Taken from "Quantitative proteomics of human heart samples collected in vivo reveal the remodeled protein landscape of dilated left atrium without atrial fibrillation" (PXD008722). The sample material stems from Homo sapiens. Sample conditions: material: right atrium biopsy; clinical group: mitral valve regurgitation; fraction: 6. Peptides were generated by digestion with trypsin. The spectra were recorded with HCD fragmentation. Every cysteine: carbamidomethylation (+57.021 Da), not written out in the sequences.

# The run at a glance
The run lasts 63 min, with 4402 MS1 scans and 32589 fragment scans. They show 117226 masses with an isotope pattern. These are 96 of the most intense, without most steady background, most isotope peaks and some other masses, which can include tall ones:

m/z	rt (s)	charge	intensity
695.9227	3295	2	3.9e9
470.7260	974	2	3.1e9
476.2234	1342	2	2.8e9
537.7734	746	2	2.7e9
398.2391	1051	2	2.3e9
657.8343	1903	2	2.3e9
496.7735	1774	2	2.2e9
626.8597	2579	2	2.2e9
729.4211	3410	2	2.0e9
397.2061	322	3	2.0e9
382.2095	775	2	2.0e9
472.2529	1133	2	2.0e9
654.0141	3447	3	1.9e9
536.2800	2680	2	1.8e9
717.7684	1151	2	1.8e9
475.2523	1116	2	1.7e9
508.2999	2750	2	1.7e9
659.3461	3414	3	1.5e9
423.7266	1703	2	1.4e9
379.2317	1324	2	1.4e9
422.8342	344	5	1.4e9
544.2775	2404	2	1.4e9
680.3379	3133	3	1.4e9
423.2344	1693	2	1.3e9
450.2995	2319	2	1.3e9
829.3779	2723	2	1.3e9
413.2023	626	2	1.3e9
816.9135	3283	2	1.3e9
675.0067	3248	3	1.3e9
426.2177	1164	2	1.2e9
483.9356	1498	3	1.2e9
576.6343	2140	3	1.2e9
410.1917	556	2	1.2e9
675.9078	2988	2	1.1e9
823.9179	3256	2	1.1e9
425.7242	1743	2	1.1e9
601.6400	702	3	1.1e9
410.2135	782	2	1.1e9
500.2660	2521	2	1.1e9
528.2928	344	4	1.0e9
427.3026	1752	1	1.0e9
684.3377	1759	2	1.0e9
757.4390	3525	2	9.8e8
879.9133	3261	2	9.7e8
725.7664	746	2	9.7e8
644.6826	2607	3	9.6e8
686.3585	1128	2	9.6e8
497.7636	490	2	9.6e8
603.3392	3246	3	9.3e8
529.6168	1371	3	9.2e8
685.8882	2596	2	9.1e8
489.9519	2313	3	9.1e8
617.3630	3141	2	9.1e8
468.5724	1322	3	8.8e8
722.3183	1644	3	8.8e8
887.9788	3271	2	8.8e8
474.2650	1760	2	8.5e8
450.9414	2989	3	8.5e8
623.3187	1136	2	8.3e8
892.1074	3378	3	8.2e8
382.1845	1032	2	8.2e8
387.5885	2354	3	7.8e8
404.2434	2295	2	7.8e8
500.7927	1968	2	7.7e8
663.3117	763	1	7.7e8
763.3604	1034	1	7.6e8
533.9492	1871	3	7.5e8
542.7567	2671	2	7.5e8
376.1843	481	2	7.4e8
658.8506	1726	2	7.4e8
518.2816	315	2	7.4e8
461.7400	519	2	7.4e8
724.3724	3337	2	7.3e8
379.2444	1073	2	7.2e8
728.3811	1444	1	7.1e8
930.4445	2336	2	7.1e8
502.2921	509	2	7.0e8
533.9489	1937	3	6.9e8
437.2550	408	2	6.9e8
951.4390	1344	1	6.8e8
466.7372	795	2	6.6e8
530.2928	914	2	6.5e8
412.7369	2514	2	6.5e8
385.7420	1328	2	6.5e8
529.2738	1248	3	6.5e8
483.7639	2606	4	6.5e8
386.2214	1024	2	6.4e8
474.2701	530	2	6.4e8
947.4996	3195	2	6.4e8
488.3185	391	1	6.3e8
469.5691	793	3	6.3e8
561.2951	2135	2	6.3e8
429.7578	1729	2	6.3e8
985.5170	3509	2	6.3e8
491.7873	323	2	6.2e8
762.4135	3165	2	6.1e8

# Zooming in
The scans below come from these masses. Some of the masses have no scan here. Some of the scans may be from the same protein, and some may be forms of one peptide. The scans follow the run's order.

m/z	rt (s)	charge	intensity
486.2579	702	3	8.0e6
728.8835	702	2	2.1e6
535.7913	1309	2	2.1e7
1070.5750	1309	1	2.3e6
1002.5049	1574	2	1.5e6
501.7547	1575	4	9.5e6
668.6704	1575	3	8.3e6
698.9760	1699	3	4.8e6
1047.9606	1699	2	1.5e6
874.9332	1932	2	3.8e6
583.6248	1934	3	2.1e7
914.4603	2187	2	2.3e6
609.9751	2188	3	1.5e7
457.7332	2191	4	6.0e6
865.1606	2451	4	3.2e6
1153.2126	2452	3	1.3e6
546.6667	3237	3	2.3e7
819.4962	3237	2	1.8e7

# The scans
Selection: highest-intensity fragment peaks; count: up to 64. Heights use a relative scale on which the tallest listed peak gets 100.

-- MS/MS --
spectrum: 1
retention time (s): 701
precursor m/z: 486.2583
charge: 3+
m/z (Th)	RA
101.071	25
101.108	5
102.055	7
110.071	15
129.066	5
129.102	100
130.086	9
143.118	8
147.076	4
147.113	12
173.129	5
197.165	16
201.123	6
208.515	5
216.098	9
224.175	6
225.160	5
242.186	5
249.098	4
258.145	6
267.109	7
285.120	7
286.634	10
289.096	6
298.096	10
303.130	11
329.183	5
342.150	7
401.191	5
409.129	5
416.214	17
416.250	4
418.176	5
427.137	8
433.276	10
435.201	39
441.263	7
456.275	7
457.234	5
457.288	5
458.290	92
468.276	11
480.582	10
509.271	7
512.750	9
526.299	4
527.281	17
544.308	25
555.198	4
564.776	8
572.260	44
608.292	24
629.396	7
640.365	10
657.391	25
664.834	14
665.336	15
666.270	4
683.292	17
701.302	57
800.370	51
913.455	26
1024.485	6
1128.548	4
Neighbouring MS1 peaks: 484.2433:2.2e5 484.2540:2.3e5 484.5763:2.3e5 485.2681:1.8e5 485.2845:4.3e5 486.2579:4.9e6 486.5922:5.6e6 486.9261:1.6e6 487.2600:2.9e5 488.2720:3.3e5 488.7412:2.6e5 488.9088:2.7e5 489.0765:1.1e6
Peptide matches:
  KLSSQLVEHCQK (prob. 99%)
From: Dystrophin (DMD, P11532)
Ion assignments: imm(Q) (101.071), a1 (101.108), imm(E) (102.055), imm(H) (110.071), y1-H2O (129.102), y1-NH3 (130.086), y1 (147.113), int LS-CO (173.129), int LS (201.123), int SQ (216.098), b2-H2O (224.175), b2-NH3 (225.160), b2 (242.186), int EH-H2O (249.098), y2-NH3 (258.145), int EH (267.109), int SSQ-H2O (285.120), y4^2 (286.634), int CQ (289.096), int HC (298.096), int SSQ (303.130), int SQL (329.183), y5-H2O^2 (342.150), int EHC-H2O (409.129), int LSSQ (416.214), b4 (416.250), y3-NH3 (418.176), int EHC (427.137), y3 (435.201), y7^2 (457.234), precursor-NH3^3 (480.582), y8-NH3^2 (512.750), b5-H2O (526.299), b5-NH3 (527.281), b5 (544.308), int EHCQ (555.198), y9^2 (564.776), y4 (572.260), y10^2 (608.292), a6 (629.396), b6-NH3 (640.365), b6 (657.391), y11^2 (664.834), y11^2+i (665.336), y5-H2O (683.292), y5 (701.302), y6 (800.370), y7 (913.455), y8-NH3 (1024.485), y9 (1128.548)

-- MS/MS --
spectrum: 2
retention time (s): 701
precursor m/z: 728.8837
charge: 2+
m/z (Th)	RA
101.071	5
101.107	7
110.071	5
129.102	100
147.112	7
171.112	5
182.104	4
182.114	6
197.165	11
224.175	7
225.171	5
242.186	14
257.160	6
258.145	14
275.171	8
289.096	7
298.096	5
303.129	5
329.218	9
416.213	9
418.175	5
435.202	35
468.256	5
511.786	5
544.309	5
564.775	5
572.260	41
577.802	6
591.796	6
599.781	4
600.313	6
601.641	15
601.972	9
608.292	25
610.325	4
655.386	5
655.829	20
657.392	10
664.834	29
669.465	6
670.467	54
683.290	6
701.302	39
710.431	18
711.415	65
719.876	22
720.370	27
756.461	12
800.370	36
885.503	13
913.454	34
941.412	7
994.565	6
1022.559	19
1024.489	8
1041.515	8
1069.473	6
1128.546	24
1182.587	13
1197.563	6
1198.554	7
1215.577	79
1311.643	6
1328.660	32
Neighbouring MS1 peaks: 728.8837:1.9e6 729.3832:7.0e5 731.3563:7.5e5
Same neutral mass as scan 1, in a different charge state and at about the same time. The peaks in common include that scan's y4, y5, y6, y7, y9, y9^2, y10^2 and y11^2.
Peptide matches:
  KLSSQLVEHCQK (prob. 99%)
From: Dystrophin (DMD, P11532)
Ion assignments: imm(Q) (101.071), a1 (101.107), imm(H) (110.071), y1-H2O (129.102), y1 (147.112), b2-H2O (224.175), b2 (242.186), y2-H2O (257.160), y2-NH3 (258.145), y2 (275.171), int CQ (289.096), int HC (298.096), int SSQ (303.129), b3 (329.218), int LSSQ (416.213), y3-NH3 (418.175), y3 (435.202), b9^2 (511.786), b5 (544.309), y9^2 (564.775), y4 (572.260), b10^2 (591.796), y10-NH3^2 (599.781), y10^2 (608.292), b11^2 (655.829), b6 (657.392), y11^2 (664.834), y5-H2O (683.290), y5 (701.302), precursor-H2O^2 (719.876), precursor-NH3^2 (720.370), b7 (756.461), y6 (800.370), b8 (885.503), y7 (913.454), a9 (994.565), b9 (1022.559), y8-NH3 (1024.489), y8 (1041.515), y9 (1128.546), b10 (1182.587), y10-H2O (1197.563), y10-NH3 (1198.554), y10 (1215.577), y11-NH3 (1311.643), y11 (1328.660)

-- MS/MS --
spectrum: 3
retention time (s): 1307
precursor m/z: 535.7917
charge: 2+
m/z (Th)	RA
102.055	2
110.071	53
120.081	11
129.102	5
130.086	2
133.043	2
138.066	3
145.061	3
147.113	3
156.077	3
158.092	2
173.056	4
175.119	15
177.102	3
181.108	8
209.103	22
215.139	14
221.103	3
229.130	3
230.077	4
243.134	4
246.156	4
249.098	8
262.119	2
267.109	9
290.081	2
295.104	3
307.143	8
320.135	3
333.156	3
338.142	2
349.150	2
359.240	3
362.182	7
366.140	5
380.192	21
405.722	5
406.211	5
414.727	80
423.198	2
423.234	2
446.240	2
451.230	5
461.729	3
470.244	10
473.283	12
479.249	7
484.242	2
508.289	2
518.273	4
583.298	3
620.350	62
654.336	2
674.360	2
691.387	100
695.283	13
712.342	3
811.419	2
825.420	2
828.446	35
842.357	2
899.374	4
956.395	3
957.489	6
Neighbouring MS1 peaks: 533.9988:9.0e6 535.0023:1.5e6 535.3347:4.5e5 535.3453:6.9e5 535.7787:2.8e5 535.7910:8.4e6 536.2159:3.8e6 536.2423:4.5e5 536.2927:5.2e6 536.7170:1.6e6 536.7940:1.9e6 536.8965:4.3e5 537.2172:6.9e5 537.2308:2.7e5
Peptide matches:
  LEHAFNIAR (prob. 99%)
From: Dystrophin (DMD, P11532)
Ion assignments: imm(E) (102.055), imm(H) (110.071), imm(F) (120.081), y1-NH3 (158.092), y1 (175.119), int HA-CO (181.108), int HA (209.103), a2 (215.139), y2-NH3 (229.130), b2 (243.134), y2 (246.156), int EH-H2O (249.098), int FN (262.119), int EH (267.109), int AFN (333.156), y3 (359.240), b3-H2O (362.182), b3 (380.192), y7-NH3^2 (406.211), y7^2 (414.727), a4 (423.234), int AFNI (446.240), b4 (451.230), y8-H2O^2 (470.244), y4 (473.283), y8^2 (479.249), y5 (620.350), y6-NH3 (674.360), y6 (691.387), b6 (712.342), y7-NH3 (811.419), b7 (825.420), y7 (828.446), y8 (957.489)
Likely co-fragmented peptide: DGGFCEVCK, charge 2, m/z 536.22; its peaks: y1 (147.113), b2 (173.056), b3 (230.077), y2 (307.143), y5 (695.283), y6 (842.357), y7 (899.374), y8 (956.395)

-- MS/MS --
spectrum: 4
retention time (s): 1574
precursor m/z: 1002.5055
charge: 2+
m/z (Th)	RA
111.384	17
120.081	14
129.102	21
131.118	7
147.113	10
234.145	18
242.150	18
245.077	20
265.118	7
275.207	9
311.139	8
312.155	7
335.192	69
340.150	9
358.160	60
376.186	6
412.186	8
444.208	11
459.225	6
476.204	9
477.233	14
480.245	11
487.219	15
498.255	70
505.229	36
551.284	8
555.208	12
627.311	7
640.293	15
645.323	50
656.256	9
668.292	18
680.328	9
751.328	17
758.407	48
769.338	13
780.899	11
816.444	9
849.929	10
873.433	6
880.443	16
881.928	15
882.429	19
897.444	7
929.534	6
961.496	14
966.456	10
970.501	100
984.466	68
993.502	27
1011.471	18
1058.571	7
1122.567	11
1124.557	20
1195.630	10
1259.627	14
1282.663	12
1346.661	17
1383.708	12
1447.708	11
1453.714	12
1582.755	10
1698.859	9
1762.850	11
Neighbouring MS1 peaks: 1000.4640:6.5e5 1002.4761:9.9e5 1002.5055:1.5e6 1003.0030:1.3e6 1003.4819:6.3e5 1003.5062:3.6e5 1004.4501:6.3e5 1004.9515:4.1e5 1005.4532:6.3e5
Peptide matches:
  IQSDLTSHEISLEEM[Oxidation]KK (prob. 99%)
From: Dystrophin (DMD, P11532)
Ion assignments: y1-H2O (129.102), y1 (147.113), b2 (242.150), y2 (275.207), b3-NH3 (312.155), b4 (444.208), y4 (551.284), y5 (680.328), y13^2 (780.899), y7-CH4SO (816.444), y15-CH4SO^2 (849.929), y7 (880.443), y15^2 (881.928), b8 (882.429), y8-CH4SO (929.534), precursor-CH4SO^2 (970.501), precursor-H2O^2 (993.502), b9 (1011.471), y9-CH4SO (1058.571), y9 (1122.567), b10 (1124.557), y10-CH4SO (1195.630), y10 (1259.627), y11-CH4SO (1282.663), y11 (1346.661), y12-CH4SO (1383.708), y12 (1447.708), b13 (1453.714), b14 (1582.755), y15-CH4SO (1698.859), y15 (1762.850)

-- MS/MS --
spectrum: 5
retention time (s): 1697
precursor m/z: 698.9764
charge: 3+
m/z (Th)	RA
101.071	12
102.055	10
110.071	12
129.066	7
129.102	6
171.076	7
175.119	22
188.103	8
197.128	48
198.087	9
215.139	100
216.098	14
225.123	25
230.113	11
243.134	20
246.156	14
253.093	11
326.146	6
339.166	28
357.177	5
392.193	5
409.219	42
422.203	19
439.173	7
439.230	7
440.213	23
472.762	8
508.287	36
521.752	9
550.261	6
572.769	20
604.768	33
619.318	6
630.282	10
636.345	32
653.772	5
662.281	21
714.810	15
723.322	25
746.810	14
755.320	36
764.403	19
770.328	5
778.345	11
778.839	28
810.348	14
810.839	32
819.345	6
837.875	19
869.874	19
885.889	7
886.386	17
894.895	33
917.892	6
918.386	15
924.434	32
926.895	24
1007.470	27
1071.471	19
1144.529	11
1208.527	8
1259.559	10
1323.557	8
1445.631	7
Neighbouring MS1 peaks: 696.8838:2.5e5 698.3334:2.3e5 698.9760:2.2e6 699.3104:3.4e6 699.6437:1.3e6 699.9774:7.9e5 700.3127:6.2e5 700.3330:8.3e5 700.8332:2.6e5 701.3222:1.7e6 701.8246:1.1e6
Peptide matches:
  ELNTQWDHM[Oxidation]CQQVYAR (prob. 99%)
From: Dystrophin (DMD, P11532)
Ion assignments: imm(Q) (101.071), a1 (102.055), imm(H) (110.071), y1 (175.119), int NT-CO (188.103), int NT-H2O (198.087), a2 (215.139), int NT (216.098), b2-H2O (225.123), int TQ (230.113), b2 (243.134), y2 (246.156), int DH (253.093), b3-H2O (339.166), b3 (357.177), y3-NH3 (392.193), y3 (409.219), int WDH (439.173), b4-H2O (440.213), y4 (508.287), y9-CH4SO^2 (572.769), y9^2 (604.768), y5-NH3 (619.318), y10-CH4SO^2 (630.282), y5 (636.345), y10-NH3^2 (653.772), y10^2 (662.281), y11-CH4SO^2 (723.322), y11-NH3^2 (746.810), y11^2 (755.320), y6 (764.403), y12-H2O^2 (810.348), y12-NH3^2 (810.839), y12^2 (819.345), y13-CH4SO^2 (837.875), y13^2 (869.874), y14-CH4SO^2 (894.895), y14-H2O^2 (917.892), y14-NH3^2 (918.386), y7 (924.434), y14^2 (926.895), y8-CH4SO (1007.470), y8 (1071.471), y9-CH4SO (1144.529), y9 (1208.527), y10-CH4SO (1259.559), y10 (1323.557), y11-CH4SO (1445.631)

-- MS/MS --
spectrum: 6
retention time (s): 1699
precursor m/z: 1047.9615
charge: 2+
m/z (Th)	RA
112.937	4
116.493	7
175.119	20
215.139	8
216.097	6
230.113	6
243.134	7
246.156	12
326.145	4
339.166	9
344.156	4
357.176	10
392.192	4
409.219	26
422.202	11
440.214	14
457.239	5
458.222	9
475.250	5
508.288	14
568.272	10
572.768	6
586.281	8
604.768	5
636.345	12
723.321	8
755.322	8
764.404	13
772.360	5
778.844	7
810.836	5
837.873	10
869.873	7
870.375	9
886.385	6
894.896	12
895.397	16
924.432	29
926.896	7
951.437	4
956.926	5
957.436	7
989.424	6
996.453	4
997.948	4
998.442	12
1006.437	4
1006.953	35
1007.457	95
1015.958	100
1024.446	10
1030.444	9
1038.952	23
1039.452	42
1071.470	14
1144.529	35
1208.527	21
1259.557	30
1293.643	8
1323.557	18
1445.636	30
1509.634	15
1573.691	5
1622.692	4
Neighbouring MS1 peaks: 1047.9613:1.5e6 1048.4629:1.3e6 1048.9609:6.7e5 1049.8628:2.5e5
The same neutral mass as scan 5, at another charge and at about the same time. Shared peaks include scan 5's y7, y8, y9, y9^2, y10, y11^2, y13^2 and y14^2.
Peptide matches:
  ELNTQWDHM[Oxidation]CQQVYAR (prob. 99%)
From: Dystrophin (DMD, P11532)
Ion assignments: y1 (175.119), a2 (215.139), int NT (216.097), int TQ (230.113), b2 (243.134), y2 (246.156), int NTQ-H2O (326.145), b3-H2O (339.166), int NTQ (344.156), b3 (357.176), y3-NH3 (392.192), y3 (409.219), b4-H2O (440.214), int LNTQ (457.239), b4 (458.222), y4 (508.288), b5-H2O (568.272), y9-CH4SO^2 (572.768), b5 (586.281), y9^2 (604.768), y5 (636.345), y11-CH4SO^2 (723.321), y11^2 (755.322), y6 (764.404), b6 (772.360), y12-NH3^2 (810.836), y13-CH4SO^2 (837.873), y13^2 (869.873), y13^2+i (870.375), y14-CH4SO^2 (894.896), y14-CH4SO^2+i (895.397), y7 (924.432), y14^2 (926.896), a8 (996.453), b8-H2O (1006.437), precursor-CH4SO^2 (1015.958), b8 (1024.446), precursor-H2O^2 (1038.952), precursor-NH3^2 (1039.452), y8 (1071.470), y9-CH4SO (1144.529), y9 (1208.527), y10-CH4SO (1259.557), y10 (1323.557), y11-CH4SO (1445.636), y11 (1509.634), y12-CH4SO (1573.691), b13-CH4SO (1622.692)

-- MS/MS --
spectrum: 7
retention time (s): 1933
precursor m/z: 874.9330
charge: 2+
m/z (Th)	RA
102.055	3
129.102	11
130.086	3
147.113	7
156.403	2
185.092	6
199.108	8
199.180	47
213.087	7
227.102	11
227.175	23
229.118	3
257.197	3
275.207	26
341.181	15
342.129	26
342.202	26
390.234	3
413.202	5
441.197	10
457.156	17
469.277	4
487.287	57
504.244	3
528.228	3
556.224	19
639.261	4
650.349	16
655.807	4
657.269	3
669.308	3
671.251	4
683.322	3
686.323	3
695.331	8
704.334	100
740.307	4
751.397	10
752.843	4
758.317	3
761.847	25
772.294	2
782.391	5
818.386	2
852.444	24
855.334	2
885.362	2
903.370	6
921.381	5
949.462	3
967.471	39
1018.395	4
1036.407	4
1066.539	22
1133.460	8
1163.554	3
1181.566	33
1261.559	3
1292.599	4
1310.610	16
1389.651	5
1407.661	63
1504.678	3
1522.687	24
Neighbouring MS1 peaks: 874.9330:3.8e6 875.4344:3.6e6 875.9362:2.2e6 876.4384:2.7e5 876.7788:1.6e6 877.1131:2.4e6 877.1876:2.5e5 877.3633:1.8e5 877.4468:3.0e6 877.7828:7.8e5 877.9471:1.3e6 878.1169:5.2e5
Peptide matches:
  LLDPEDVDTTYPDKK (prob. 99%)
From: Dystrophin (DMD, P11532)
Ion assignments: imm(E) (102.055), y1-H2O (129.102), y1-NH3 (130.086), y1 (147.113), int DP-CO (185.092), int PE-CO (199.108), a2 (199.180), int DP (213.087), int PE (227.102), b2 (227.175), int LD (229.118), y2-H2O (257.197), y2 (275.207), int PDK (341.181), int DPE (342.129), b3 (342.202), y3 (390.234), int PEDV (441.197), int DPED (457.156), y4-H2O (469.277), y4 (487.287), int YPDK (504.244), int PEDVD (556.224), y5 (650.349), y11^2 (655.807), int PEDVDT (657.269), b6 (683.322), y12-H2O^2 (695.331), y12^2 (704.334), y6 (751.397), y13-H2O^2 (752.843), y13^2 (761.847), b7 (782.391), y14^2 (818.386), y7 (852.444), y8-H2O (949.462), y8 (967.471), y9 (1066.539), y10-H2O (1163.554), y10 (1181.566), y11-H2O (1292.599), y11 (1310.610), y12-H2O (1389.651), y12 (1407.661), y13-H2O (1504.678), y13 (1522.687)

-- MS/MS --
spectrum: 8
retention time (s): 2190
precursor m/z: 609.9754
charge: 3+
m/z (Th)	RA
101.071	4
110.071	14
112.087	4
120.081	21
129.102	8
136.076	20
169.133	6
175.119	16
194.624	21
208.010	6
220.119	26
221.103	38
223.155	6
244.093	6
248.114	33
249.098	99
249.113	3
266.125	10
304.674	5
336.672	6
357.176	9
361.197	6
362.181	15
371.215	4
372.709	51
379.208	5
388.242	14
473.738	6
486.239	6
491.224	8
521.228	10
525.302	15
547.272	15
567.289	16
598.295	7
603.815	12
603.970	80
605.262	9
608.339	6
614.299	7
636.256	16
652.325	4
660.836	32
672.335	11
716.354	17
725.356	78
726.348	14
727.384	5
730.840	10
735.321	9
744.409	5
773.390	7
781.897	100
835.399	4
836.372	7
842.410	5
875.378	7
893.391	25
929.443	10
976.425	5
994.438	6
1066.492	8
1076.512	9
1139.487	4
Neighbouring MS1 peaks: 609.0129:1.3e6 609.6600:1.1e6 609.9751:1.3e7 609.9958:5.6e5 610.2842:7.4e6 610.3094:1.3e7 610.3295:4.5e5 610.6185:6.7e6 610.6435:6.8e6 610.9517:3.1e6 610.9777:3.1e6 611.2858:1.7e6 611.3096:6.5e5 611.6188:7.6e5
Peptide matches:
  QHIENLFSDLQDGRR (prob. 99%)
From: Dystrophin (DMD, P11532)
Ion assignments: a1 (101.071), imm(H) (110.071), imm(R-NH3) (112.087), imm(F) (120.081), y1 (175.119), y3^2 (194.624), int EN (244.093), b2-H2O (248.114), b2-NH3 (249.098), b2 (266.125), int IEN (357.176), b3-H2O (361.197), b3-NH3 (362.181), y3-NH3 (371.215), y6^2 (372.709), b3 (379.208), y3 (388.242), y8^2 (473.738), y4-NH3 (486.239), b4-NH3 (491.224), y9^2 (547.272), y14^3 (567.289), y10^2 (603.815), precursor-H2O^3 (603.970), b5-NH3 (605.262), y5-NH3 (614.299), y11-NH3^2 (652.325), y11^2 (660.836), y12-H2O^2 (716.354), y12^2 (725.356), y6-NH3 (727.384), y6 (744.409), y13-NH3^2 (773.390), y13^2 (781.897), y7-NH3 (842.410), y8-NH3 (929.443), b9-H2O (1066.492), y9-NH3 (1076.512)

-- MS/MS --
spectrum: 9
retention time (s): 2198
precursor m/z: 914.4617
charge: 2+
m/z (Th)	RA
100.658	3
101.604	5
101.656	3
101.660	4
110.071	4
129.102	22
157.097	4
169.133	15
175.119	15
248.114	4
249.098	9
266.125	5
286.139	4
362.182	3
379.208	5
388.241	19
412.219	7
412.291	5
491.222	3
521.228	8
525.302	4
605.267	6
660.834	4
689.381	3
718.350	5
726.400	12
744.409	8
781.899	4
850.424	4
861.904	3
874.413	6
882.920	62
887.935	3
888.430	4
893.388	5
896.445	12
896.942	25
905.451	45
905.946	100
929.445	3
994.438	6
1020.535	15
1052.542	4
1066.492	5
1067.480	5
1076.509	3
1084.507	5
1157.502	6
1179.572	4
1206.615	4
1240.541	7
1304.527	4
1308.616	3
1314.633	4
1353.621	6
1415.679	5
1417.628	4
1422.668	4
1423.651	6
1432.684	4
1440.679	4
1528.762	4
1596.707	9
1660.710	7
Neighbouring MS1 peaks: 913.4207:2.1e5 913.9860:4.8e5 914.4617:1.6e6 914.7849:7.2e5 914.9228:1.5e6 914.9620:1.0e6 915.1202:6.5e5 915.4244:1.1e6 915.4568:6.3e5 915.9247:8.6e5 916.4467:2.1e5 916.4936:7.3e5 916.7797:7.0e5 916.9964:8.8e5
Same neutral mass as scan 8, in a different charge state and at about the same time. The peaks in common include scan 8's b2, b3, y1, y3, y6, y11^2 and y13^2.
Peptide matches:
  QHIENLFSDLQDGRR (prob. 99%)
From: Dystrophin (DMD, P11532)
Ion assignments: imm(H) (110.071), y1 (175.119), b2-H2O (248.114), b2-NH3 (249.098), b2 (266.125), b3-NH3 (362.182), b3 (379.208), y3 (388.241), b4-NH3 (491.222), b5-NH3 (605.267), y11^2 (660.834), b6-NH3 (718.350), y6-H2O (726.400), y6 (744.409), y13^2 (781.899), y14^2 (850.424), precursor-H2O^2 (905.451), precursor-NH3^2 (905.946), y8-NH3 (929.445), b9-H2O (1066.492), b9-NH3 (1067.480), y9-NH3 (1076.509), b9 (1084.507), b10-H2O (1179.572), y10 (1206.615), b11-NH3 (1308.616), b12-H2O (1422.668), b12-NH3 (1423.651), y12-NH3 (1432.684), b12 (1440.679)

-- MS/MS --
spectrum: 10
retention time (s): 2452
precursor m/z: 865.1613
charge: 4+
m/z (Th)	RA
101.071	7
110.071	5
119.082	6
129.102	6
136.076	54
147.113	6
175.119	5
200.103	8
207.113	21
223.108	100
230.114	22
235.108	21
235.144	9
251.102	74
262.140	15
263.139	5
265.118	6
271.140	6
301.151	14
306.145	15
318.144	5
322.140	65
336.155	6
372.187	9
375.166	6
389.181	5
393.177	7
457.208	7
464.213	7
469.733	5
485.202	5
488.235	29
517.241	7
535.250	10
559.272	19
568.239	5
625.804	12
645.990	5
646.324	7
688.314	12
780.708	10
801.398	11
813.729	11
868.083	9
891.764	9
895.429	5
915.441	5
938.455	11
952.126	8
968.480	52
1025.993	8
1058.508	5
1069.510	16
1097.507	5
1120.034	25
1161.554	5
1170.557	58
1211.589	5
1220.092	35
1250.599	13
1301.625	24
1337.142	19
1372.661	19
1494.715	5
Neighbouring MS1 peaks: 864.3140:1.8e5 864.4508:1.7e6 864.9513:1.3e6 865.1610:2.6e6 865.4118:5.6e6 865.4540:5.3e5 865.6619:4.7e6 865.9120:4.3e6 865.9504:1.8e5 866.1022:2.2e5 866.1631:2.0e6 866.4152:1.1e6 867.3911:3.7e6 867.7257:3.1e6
Peptide matches:
  SYAYTQAAYVTTSDPTRSPFPSQHLEAPEDK (prob. 99%)
From: Dystrophin (DMD, P11532)
Ion assignments: imm(Q) (101.071), imm(H) (110.071), y1-H2O (129.102), imm(Y) (136.076), y1 (147.113), int QA (200.103), int YA-CO (207.113), a2 (223.108), int TQ (230.114), int YA (235.108), int YV-CO (235.144), b2 (251.102), y2 (262.140), int YV (263.139), int YT (265.118), int QAA (271.140), int TQA (301.151), int AAY (306.145), int AYT-H2O (318.144), b3 (322.140), int AYT (336.155), int TQAA (372.187), int YTQ-H2O (375.166), int YTQ (393.177), a4 (457.208), int AYTQ (464.213), y8^2 (469.733), b4 (485.202), y4 (488.235), y5 (559.272), b5-H2O (568.239), y11^2 (625.804), y17^3 (645.990), y17^3+i (646.324), y6 (688.314), y21^3 (780.708), y7 (801.398), y22^3 (813.729), y23^3 (868.083), y24^3 (891.764), y25^3 (915.441), y8 (938.455), y17^2 (968.480), y18^2 (1025.993), y19^2 (1069.510), y20^2 (1120.034), y21-H2O^2 (1161.554), y21^2 (1170.557), y22-NH3^2 (1211.589), y22^2 (1220.092), y11 (1250.599), y23^2 (1301.625), y24^2 (1337.142), y25^2 (1372.661), y13 (1494.715)

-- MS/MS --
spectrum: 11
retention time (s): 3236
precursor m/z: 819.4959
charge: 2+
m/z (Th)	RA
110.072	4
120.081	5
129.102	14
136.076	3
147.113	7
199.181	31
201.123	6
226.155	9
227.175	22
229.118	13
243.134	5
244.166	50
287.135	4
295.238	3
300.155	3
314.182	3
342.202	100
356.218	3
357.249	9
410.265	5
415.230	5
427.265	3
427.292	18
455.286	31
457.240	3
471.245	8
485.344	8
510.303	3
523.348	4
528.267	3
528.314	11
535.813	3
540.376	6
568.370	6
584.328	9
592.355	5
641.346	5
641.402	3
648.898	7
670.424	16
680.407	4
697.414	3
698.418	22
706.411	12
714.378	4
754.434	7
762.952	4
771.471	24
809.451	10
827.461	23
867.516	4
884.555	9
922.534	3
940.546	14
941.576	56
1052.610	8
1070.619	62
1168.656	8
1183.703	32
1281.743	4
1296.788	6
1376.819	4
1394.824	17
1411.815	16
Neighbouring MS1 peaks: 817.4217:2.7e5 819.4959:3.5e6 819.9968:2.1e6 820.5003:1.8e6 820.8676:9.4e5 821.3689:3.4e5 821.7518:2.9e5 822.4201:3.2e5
Peptide matches:
  LLDLLEGLTGQKLPK (prob. 99%)
From: Dystrophin (DMD, P11532)
Ion assignments: y1-H2O (129.102), y1 (147.113), a2 (199.181), int LD-CO (201.123), y2-H2O (226.155), b2 (227.175), int LD (229.118), int LE (243.134), y2 (244.166), int TGQ (287.135), int LEG (300.155), int GQK (314.182), b3 (342.202), int LLE (356.218), y3 (357.249), int TGQK (415.230), int GQKL (427.265), a4 (427.292), b4 (455.286), int DLLE (471.245), y4 (485.344), y10^2 (535.813), a5 (540.376), b5 (568.370), y11^2 (592.355), y12^2 (648.898), y6 (670.424), b6 (697.414), y13^2 (706.411), b7 (754.434), y14^2 (762.952), y7 (771.471), b8 (867.516), y8 (884.555), y9 (941.576), y10-H2O (1052.610), y10 (1070.619), y11 (1183.703), b12 (1281.743), y12 (1296.788), b13-H2O (1376.819), b13 (1394.824), y13 (1411.815)

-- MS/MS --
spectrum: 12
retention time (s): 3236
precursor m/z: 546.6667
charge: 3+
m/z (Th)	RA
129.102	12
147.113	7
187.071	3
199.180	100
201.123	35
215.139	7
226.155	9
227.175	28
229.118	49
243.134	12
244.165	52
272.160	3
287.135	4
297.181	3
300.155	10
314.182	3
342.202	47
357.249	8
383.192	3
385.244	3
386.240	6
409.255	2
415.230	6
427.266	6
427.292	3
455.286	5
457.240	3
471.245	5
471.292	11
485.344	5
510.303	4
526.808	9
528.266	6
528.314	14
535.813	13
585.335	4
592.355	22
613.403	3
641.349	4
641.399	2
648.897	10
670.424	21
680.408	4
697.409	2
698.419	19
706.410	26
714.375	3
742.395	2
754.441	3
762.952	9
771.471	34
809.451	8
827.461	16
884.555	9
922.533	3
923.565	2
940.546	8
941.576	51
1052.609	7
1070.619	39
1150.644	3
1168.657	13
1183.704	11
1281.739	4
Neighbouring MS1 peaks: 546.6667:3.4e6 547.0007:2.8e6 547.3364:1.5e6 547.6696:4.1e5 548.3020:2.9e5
The same neutral mass as scan 11, at another charge and at about the same time. Recurring here: that scan's y9, y10, y10^2, y11, y11^2, y12^2, y13^2 and y14^2.
Peptide matches:
  LLDLLEGLTGQKLPK (prob. 99%)
From: Dystrophin (DMD, P11532)
Ion assignments: y1-H2O (129.102), y1 (147.113), int EG (187.071), a2 (199.180), int LD-CO (201.123), int LT (215.139), y2-H2O (226.155), b2 (227.175), int LD (229.118), int LE (243.134), y2 (244.165), int GLT (272.160), int TGQ (287.135), int LEG (300.155), int GQK (314.182), b3 (342.202), y3 (357.249), y7^2 (386.240), int TGQK (415.230), int GQKL (427.266), a4 (427.292), b4 (455.286), int DLLE (471.245), y9^2 (471.292), y4 (485.344), y10-H2O^2 (526.808), y10^2 (535.813), y11^2 (592.355), y5 (613.403), y12^2 (648.897), y6 (670.424), b6 (697.409), y13^2 (706.410), b7 (754.441), y14^2 (762.952), y7 (771.471), y8 (884.555), y9-H2O (923.565), y9 (941.576), y10-H2O (1052.609), y10 (1070.619), y11 (1183.704), b12 (1281.739)

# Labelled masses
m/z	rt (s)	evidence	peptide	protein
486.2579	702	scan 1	KLSSQLVEHCQK	DMD
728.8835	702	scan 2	KLSSQLVEHCQK	DMD
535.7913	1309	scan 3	LEHAFNIAR	DMD
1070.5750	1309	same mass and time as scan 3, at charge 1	LEHAFNIAR	DMD
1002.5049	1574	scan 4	IQSDLTSHEISLEEM[Oxidation]KK	DMD
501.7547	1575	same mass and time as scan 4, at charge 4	IQSDLTSHEISLEEM[Oxidation]KK	DMD
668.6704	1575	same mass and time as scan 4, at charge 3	IQSDLTSHEISLEEM[Oxidation]KK	DMD
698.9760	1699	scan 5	ELNTQWDHM[Oxidation]CQQVYAR	DMD
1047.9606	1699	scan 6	ELNTQWDHM[Oxidation]CQQVYAR	DMD
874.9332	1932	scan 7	LLDPEDVDTTYPDKK	DMD
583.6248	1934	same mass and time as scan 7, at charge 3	LLDPEDVDTTYPDKK	DMD
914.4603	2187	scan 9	QHIENLFSDLQDGRR	DMD
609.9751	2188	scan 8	QHIENLFSDLQDGRR	DMD
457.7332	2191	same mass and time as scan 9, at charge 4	QHIENLFSDLQDGRR	DMD
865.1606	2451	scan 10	SYAYTQAAYVTTSDPTRSPFPSQHLEAPEDK	DMD
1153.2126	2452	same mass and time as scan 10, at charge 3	SYAYTQAAYVTTSDPTRSPFPSQHLEAPEDK	DMD
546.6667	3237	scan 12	LLDLLEGLTGQKLPK	DMD
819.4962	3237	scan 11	LLDLLEGLTGQKLPK	DMD

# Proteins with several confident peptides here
- Scans 1, 2, 3, 4, 5, 6, 7, 8, 9, 10, 11 and 12: 8 peptides of Dystrophin (DMD, P11532). These scans cover residues 35-64, 196-204, 212-226, 298-328, 1031-1042, 1133-1148 and 1413-1429 of its 3685 residues.